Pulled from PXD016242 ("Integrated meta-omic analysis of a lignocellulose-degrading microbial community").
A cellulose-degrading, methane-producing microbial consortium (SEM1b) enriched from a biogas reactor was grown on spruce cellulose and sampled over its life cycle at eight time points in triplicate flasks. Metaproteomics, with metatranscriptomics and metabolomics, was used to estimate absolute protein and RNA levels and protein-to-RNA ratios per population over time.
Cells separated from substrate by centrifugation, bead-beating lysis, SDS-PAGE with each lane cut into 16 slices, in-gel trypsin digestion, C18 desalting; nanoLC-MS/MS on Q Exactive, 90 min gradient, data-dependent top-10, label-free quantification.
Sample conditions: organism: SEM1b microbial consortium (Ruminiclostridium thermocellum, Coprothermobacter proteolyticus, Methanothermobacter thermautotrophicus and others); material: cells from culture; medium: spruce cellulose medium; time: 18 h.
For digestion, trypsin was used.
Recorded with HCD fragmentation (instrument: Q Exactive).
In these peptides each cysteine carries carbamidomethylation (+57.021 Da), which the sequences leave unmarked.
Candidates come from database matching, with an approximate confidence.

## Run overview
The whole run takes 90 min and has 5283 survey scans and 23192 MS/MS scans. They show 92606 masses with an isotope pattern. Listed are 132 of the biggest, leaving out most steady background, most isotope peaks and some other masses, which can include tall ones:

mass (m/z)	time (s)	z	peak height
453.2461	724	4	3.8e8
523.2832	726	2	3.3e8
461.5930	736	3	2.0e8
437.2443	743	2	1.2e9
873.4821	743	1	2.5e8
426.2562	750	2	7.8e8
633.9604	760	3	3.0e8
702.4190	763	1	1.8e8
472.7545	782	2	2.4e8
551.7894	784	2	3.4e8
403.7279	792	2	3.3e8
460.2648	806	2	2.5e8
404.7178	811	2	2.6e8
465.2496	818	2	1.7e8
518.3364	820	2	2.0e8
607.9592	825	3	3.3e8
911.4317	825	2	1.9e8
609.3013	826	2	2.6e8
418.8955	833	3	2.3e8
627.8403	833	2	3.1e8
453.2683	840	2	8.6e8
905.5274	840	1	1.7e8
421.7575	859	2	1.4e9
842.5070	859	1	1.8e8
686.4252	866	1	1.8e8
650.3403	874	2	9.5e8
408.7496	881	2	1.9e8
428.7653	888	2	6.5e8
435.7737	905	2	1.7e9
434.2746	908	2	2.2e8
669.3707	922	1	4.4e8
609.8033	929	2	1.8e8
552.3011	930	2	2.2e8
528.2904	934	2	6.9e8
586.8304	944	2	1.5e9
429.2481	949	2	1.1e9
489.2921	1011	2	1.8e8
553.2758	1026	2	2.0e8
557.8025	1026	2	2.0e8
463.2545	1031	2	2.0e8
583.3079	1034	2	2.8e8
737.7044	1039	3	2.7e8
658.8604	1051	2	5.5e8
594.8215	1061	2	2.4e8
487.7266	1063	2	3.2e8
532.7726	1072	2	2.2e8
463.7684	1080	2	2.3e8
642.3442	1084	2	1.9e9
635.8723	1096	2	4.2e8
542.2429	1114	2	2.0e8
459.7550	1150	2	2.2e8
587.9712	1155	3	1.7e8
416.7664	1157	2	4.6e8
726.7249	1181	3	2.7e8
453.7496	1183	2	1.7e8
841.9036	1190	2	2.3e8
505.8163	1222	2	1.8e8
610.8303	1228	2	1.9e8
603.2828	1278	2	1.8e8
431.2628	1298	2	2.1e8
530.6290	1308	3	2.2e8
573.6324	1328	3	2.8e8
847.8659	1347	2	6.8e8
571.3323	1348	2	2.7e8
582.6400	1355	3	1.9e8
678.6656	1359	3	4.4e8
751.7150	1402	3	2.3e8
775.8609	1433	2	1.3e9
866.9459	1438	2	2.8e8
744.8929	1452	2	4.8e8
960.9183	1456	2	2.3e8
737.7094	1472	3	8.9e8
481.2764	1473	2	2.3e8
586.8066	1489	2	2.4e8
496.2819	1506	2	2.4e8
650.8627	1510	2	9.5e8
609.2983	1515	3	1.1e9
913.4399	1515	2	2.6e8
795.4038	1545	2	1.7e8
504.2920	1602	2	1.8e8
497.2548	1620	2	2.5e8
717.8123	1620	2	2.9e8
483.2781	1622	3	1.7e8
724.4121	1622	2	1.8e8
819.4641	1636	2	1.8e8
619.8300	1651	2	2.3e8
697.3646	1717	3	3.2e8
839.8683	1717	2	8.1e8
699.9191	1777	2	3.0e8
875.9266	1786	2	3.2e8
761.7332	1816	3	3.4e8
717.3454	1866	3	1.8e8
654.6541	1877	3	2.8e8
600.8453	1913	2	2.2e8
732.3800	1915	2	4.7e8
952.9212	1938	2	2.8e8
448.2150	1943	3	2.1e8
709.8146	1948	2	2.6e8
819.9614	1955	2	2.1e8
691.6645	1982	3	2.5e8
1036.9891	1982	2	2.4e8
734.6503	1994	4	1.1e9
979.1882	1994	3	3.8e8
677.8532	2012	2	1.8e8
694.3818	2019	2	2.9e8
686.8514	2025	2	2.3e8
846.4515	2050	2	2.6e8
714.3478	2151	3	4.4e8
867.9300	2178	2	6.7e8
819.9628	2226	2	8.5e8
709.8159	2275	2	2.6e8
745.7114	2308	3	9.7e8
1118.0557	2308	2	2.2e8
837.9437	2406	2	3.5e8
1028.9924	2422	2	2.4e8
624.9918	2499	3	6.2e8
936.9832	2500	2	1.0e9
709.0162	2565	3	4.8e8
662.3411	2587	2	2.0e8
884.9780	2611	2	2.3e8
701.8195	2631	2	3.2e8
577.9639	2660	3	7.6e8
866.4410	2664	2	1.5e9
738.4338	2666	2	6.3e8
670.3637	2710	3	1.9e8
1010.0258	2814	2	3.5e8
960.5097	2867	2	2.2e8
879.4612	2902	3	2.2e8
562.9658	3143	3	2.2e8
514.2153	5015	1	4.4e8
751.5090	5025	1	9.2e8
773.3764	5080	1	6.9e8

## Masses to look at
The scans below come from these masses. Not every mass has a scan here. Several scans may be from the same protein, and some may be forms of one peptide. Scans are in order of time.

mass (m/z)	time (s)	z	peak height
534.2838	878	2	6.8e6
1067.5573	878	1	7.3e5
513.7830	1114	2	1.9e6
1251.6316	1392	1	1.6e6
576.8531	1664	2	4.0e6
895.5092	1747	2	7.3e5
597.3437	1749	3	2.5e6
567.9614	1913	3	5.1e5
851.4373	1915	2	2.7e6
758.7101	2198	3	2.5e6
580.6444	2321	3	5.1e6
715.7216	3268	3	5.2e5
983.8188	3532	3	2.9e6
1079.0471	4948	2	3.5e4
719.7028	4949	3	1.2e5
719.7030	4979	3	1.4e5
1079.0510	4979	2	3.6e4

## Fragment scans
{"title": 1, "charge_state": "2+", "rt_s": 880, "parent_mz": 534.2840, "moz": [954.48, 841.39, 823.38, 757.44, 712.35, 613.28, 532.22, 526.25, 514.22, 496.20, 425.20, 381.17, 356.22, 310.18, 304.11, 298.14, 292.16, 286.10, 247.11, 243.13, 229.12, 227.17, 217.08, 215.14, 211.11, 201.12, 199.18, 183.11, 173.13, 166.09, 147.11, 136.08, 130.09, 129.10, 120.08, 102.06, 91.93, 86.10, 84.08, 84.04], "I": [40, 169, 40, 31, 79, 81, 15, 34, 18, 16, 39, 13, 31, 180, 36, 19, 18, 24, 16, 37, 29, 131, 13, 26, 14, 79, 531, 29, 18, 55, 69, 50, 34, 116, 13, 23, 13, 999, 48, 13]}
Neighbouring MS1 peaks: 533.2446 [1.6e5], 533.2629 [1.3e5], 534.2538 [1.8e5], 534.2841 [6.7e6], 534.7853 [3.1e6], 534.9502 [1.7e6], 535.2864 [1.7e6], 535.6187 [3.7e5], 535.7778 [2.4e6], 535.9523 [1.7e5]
Suggested sequence: IIEVSTDYK (99%)
Ion assignments: 84.04: immonium E-H2O, 84.08: immonium K-NH3, 86.10: immonium L/I, 102.06: immonium E, 129.10: y1-H2O, 130.09: y1-NH3, 136.08: immonium Y, 147.11: y1, 199.18: a2, 201.12: int EV-CO, 211.11: int EV-H2O, 215.14: int IE-CO, 217.08: int TD, 227.17: b2, 229.12: int EV, 243.13: int IE, 286.10: int STD-H2O, 292.16: y2-H2O, 298.14: y5-H2O^2, 304.11: int STD, 310.18: y2, 356.22: b3, 425.20: y3, 526.25: y4, 613.28: y5, 712.35: y6, 823.38: y7-H2O, 841.39: y7, 954.48: y8

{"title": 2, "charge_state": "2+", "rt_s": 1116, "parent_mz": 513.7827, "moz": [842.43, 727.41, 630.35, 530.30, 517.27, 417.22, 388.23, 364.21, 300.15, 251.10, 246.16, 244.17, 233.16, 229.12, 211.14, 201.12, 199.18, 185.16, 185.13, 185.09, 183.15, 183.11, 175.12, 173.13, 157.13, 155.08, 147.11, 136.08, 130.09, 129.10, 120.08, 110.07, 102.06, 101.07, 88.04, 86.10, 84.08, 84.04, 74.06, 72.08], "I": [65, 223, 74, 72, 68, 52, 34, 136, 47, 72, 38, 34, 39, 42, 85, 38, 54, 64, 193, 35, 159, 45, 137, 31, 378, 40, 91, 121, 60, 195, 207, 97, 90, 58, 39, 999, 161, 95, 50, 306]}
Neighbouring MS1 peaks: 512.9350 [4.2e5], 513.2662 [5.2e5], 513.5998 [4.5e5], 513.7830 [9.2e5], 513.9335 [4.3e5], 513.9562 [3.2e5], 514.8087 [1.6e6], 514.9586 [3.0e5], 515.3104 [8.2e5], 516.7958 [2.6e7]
Suggested sequence: ALDPLENVR (99%)
Ion assignments: 72.08: immonium V, 84.04: immonium E-H2O, 86.10: immonium L/I, 88.04: immonium D, 102.06: immonium E, 157.13: a2, 175.12: y1, 183.15: int PL-CO, 185.13: b2, 201.12: int LD-CO, 211.14: int PL, 229.12: int LD, 300.15: b3, 364.21: y6^2, 388.23: y3, 517.27: y4, 630.35: y5, 727.41: y6, 842.43: y7

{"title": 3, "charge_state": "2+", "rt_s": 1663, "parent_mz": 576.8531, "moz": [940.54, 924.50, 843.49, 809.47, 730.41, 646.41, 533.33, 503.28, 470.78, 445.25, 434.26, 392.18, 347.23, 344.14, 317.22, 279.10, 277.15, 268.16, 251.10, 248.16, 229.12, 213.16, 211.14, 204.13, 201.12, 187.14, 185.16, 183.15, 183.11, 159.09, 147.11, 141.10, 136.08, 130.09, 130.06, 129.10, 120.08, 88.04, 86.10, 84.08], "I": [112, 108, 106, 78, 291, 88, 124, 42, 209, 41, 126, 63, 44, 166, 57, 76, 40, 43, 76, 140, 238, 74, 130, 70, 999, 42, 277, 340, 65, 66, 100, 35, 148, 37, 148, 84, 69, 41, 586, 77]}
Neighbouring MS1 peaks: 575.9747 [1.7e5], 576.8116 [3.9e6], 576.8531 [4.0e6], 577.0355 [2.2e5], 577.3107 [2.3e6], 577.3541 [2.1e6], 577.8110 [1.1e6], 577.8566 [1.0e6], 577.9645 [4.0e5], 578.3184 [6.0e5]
Suggested sequence: VIPLGGLGEIGK (99%)
Ion assignments: 84.08: immonium K-NH3, 86.10: immonium L/I, 129.10: y1-H2O, 130.09: y1-NH3, 147.11: y1, 185.16: a2, 204.13: y2, 213.16: b2, 268.16: int PLG, 317.22: y3, 470.78: y10^2, 503.28: y5, 730.41: y8, 843.49: y9, 940.54: y10

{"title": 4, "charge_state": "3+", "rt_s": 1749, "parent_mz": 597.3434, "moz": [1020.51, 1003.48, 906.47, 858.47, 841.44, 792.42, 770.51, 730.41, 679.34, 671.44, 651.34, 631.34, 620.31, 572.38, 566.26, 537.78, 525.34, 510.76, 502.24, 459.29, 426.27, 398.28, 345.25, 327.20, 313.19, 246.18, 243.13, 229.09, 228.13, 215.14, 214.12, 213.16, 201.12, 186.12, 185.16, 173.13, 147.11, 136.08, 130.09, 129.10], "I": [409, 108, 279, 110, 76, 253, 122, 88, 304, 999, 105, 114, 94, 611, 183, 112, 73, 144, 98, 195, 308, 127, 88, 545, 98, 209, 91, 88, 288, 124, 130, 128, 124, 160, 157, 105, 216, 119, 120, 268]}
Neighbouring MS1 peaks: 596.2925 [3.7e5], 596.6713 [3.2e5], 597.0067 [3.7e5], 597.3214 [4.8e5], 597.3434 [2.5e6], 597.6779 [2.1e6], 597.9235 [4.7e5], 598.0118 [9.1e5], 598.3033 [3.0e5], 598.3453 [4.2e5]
Suggested sequence: LEEHGLLNNVVLNVVK (99%)
Ion assignments: 129.10: y1-H2O, 130.09: y1-NH3, 147.11: y1, 173.13: y3^2, 185.16: int VL-CO, 186.12: int NV-CO, 213.16: int VL, 214.12: int NV, 215.14: a2, 228.13: int LN, 229.09: int NN, 243.13: b2, 246.18: y2, 313.19: int NVV, 327.20: int VLN, 345.25: y3, 426.27: int NVVL, 459.29: y4, 502.24: b9-NH3^2, 510.76: b9^2, 566.26: b5, 572.38: y5, 651.34: a6, 671.44: y6, 679.34: b6, 770.51: y7, 792.42: b7, 906.47: b8, 1003.48: b9-NH3, 1020.51: b9

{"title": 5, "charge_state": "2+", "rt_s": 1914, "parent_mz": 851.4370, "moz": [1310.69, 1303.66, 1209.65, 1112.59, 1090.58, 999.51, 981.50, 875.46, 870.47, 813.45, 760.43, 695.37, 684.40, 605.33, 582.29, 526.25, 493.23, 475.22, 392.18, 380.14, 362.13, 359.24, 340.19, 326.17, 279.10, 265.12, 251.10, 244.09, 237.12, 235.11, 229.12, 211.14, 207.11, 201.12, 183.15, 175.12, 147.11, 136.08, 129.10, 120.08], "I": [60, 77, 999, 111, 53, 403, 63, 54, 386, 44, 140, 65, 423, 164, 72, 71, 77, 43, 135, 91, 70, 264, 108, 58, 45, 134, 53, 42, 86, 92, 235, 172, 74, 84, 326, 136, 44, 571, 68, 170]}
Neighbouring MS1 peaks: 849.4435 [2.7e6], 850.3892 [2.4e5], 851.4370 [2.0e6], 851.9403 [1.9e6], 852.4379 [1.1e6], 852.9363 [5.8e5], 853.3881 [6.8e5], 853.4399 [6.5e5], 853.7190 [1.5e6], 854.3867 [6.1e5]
Suggested sequence: IDYTPIEGEPIDLAR (99%)
Ion assignments: 136.08: immonium Y, 175.12: y1, 183.15: int PI-CO, 201.12: a2, 211.14: int PI, 229.12: b2, 237.12: int YT-CO, 251.10: int DY-CO, 265.12: int YT, 279.10: int DY, 326.17: int PID, 340.19: int PIE, 359.24: y3, 362.13: int DYT-H2O, 380.14: int DYT, 392.18: b3, 475.22: b4-H2O, 493.23: b4, 526.25: int PIEGE, 605.33: y11^2, 684.40: y6, 813.45: y7, 870.47: y8, 981.50: y9-H2O, 999.51: y9, 1112.59: y10, 1209.65: y11, 1310.69: y12

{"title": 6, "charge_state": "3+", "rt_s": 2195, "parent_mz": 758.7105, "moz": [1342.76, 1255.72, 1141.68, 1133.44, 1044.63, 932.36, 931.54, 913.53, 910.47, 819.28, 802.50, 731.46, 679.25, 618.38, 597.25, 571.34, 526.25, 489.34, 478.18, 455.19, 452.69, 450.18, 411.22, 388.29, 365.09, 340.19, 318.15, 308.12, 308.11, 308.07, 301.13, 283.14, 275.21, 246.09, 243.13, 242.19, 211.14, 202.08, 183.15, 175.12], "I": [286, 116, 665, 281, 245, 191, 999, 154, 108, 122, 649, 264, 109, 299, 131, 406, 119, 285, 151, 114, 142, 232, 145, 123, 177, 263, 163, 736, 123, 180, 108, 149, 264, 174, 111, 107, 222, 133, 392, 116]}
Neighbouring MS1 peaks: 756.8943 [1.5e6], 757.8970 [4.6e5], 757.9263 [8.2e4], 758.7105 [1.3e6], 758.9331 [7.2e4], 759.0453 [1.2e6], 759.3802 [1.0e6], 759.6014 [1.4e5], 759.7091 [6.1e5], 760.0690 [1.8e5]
Suggested sequence: SGYFCM(+15.99)GISNPLEAIETLKK (99%)
Ion assignments: 183.15: int PL-CO, 202.08: int SN, 211.14: int PL, 242.19: int LK, 243.13: int LE, 275.21: y2, 308.07: int CM(+15.99), 308.11: int FC, 308.12: b3, 318.15: int M(+15.99)GI, 340.19: int PLE, 365.09: int CM(+15.99)G, 388.29: y3, 411.22: int PLEA, 455.19: b4, 478.18: int CM(+15.99)GI, 489.34: y4, 571.34: y10^2, 618.38: y5, 731.46: y6, 802.50: y7, 819.28: b7, 910.47: y16^2, 913.53: y8-H2O, 931.54: y8, 932.36: b8, 1044.63: y9, 1133.44: b10, 1141.68: y10, 1255.72: y11, 1342.76: y12

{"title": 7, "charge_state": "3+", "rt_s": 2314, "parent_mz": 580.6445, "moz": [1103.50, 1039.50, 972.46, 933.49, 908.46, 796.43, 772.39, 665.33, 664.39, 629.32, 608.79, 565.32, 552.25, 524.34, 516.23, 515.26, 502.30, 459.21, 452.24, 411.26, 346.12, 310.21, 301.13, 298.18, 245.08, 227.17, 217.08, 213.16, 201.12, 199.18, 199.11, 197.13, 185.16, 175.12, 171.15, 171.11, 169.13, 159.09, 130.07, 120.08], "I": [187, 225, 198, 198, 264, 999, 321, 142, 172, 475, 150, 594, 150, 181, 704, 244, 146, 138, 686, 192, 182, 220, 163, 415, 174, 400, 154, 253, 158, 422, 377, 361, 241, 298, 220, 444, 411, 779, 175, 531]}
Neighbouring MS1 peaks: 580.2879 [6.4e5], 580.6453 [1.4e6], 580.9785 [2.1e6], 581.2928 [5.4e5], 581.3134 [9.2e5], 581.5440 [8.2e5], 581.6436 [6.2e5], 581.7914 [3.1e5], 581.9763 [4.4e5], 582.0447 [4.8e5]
Suggested sequence: TPVILLMDEVIGHM(+15.99)R (99%)
Ion assignments: 171.11: a2, 175.12: y1, 199.11: b2, 298.18: b3, 310.21: int PVI, 411.26: b4, 452.24: y4-CH4SO, 459.21: y3, 516.23: y4, 524.34: b5, 552.25: y9^2, 565.32: y5-CH4SO, 608.79: y10^2, 629.32: y5, 664.39: y6-CH4SO, 665.33: y11^2, 908.46: y8-CH4SO, 972.46: y8, 1039.50: y9-CH4SO, 1103.50: y9

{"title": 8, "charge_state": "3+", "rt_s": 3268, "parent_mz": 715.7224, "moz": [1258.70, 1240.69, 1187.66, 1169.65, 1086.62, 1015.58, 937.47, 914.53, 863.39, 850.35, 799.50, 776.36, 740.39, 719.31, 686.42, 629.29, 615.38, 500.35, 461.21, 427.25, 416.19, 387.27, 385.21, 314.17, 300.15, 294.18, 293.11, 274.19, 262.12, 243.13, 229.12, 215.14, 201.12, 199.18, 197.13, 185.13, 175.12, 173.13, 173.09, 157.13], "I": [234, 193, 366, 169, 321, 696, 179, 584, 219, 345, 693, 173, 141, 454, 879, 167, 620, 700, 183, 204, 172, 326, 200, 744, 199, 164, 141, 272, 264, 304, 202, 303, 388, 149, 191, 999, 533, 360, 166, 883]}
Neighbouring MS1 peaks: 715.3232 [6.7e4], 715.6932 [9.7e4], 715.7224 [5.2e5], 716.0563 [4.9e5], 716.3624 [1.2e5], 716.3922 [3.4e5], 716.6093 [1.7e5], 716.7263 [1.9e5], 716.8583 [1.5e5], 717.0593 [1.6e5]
Suggested sequence: ALELAGANFATATDLADIIVR (99%)
Ion assignments: 157.13: a2, 173.09: int AT, 175.12: y1, 185.13: b2, 201.12: int DL-CO, 215.14: int LE-CO, 229.12: int DL, 243.13: int LE, 262.12: int NF, 274.19: y2, 300.15: int DLA, 314.17: b3, 387.27: y3, 427.25: b4, 500.35: y4, 615.38: y5, 686.42: y6, 740.39: b8, 799.50: y7, 914.53: y8, 1015.58: y9, 1086.62: y10, 1169.65: y11-H2O, 1187.66: y11, 1240.69: y12-H2O, 1258.70: y12

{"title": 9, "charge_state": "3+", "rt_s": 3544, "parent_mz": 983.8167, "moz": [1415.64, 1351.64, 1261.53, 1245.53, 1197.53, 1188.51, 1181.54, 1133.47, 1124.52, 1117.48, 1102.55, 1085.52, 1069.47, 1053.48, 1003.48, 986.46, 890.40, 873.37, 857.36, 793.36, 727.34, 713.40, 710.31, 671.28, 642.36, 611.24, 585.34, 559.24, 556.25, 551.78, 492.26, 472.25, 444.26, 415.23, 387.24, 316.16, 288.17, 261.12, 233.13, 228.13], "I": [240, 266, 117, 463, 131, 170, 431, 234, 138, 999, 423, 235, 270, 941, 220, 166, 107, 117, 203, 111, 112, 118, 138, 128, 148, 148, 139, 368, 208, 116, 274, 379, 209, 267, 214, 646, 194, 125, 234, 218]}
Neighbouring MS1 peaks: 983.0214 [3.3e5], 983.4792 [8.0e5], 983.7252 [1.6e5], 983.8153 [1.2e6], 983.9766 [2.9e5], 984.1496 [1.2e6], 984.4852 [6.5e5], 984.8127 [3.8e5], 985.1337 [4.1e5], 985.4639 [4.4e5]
Suggested sequence: unassigned

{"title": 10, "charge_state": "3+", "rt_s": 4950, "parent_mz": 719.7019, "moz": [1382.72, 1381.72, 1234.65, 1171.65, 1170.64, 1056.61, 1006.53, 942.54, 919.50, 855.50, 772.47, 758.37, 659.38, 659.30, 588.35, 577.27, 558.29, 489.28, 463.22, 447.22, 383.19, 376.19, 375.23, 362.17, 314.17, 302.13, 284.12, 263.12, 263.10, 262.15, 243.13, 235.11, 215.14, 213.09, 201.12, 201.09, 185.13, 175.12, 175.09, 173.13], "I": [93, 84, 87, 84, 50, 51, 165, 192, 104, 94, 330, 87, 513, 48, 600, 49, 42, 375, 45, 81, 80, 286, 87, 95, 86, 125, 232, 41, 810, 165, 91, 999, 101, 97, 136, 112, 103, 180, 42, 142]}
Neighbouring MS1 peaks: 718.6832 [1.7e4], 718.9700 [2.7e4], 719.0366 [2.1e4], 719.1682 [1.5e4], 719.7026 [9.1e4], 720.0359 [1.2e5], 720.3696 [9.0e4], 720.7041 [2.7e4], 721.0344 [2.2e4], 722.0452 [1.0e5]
Suggested sequence: DFIAETVFDLSM(+15.99)LAVNLSR (99%)
Ion assignments: 173.13: int TV-CO, 175.12: y1, 185.13: int IA, 201.09: int AE, 201.12: int TV, 235.11: a2, 262.15: y2, 263.10: b2, 284.12: int AET-H2O, 302.13: int AET, 314.17: int IAE, 362.17: int VFD, 375.23: y3, 376.19: b3, 447.22: b4, 463.22: int TVFD, 489.28: y4, 588.35: y5, 659.30: b6-H2O, 659.38: y6, 758.37: b7-H2O, 772.47: y7, 855.50: y8-CH4SO, 919.50: y8, 942.54: y9-CH4SO, 1006.53: y9, 1170.64: y11-CH4SO, 1234.65: y11, 1381.72: y12, 1382.72: y12 M+1

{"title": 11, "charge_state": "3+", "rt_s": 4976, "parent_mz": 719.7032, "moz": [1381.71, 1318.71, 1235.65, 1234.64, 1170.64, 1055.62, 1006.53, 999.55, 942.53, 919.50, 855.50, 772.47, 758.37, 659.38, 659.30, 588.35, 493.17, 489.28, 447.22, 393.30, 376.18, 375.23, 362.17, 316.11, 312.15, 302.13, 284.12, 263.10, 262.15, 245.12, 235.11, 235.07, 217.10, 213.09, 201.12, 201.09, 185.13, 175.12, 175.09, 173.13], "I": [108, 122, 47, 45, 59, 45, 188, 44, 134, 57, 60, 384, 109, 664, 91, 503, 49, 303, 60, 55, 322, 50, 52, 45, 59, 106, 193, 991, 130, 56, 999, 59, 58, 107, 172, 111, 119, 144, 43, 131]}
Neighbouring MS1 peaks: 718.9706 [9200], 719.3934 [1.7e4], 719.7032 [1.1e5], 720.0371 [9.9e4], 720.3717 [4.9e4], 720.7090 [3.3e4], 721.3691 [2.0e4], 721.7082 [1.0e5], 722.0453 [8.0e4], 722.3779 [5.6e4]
The same precursor as scan 10 and at about the same time. Recurring here: scan 10's y4, y5, y6, y7, y8, y9, y11 and y12.
Suggested sequence: DFIAETVFDLSM(+15.99)LAVNLSR (99%)
Ion assignments: 173.13: int TV-CO, 175.12: y1, 185.13: int IA, 201.09: int AE, 201.12: int TV, 235.07: int SM(+15.99), 235.11: a2, 245.12: y2-NH3, 262.15: y2, 263.10: b2, 284.12: int AET-H2O, 302.13: int AET, 362.17: int VFD, 375.23: y3, 376.18: b3, 447.22: b4, 489.28: y4, 588.35: y5, 659.30: b6-H2O, 659.38: y6, 758.37: b7-H2O, 772.47: y7, 855.50: y8-CH4SO, 919.50: y8, 942.53: y9-CH4SO, 1006.53: y9, 1055.62: y10-CH4SO, 1170.64: y11-CH4SO, 1234.64: y11, 1381.71: y12

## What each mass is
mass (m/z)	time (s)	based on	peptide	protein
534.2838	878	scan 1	IIEVSTDYK	Stage 0 sporulation protein A homolog (A3DDD1)
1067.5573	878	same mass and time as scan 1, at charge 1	IIEVSTDYK	Stage 0 sporulation protein A homolog (A3DDD1)
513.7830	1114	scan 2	ALDPLENVR	argH
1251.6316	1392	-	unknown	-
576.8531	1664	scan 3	VIPLGGLGEIGK	rnj
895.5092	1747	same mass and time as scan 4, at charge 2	LEEHGLLNNVVLNVVK	rnj
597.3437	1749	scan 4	LEEHGLLNNVVLNVVK	rnj
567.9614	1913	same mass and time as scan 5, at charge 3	IDYTPIEGEPIDLAR	rnj
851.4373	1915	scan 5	IDYTPIEGEPIDLAR	rnj
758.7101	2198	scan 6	SGYFCM(+15.99)GISNPLEAIETLKK	Stage 0 sporulation protein A homolog (A3DDD1)
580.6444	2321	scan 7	TPVILLMDEVIGHM(+15.99)R	2-oxoglutarate ferredoxin oxidoreductase, alpha subunit (A0A1H3CVS1)
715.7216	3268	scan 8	ALELAGANFATATDLADIIVR	argH
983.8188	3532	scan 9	unknown	-
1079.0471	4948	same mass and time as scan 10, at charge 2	DFIAETVFDLSM(+15.99)LAVNLSR	argH
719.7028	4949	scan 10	DFIAETVFDLSM(+15.99)LAVNLSR	argH
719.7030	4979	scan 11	DFIAETVFDLSM(+15.99)LAVNLSR	argH
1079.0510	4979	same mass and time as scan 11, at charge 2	DFIAETVFDLSM(+15.99)LAVNLSR	argH

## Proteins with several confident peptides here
- Scans 1 and 6: 2 peptides of Stage 0 sporulation protein A homolog (Cthe_0725, A3DDD1, Acetivibrio thermocellus). These scans cover residues 5-13 and 34-53 of its 498 residues.
- Scans 2, 8, 10 and 11: 3 peptides of Argininosuccinate lyase (argH, O26369, Methanothermobacter thermautotrophicus). These scans cover residues 231-249, 354-374 and 431-439 of its 468 residues.
- Scans 3, 4 and 5: 3 peptides of Ribonuclease J (rnj, A3DF05, Acetivibrio thermocellus). These scans cover residues 10-21, 107-122 and 166-180 of its 555 residues.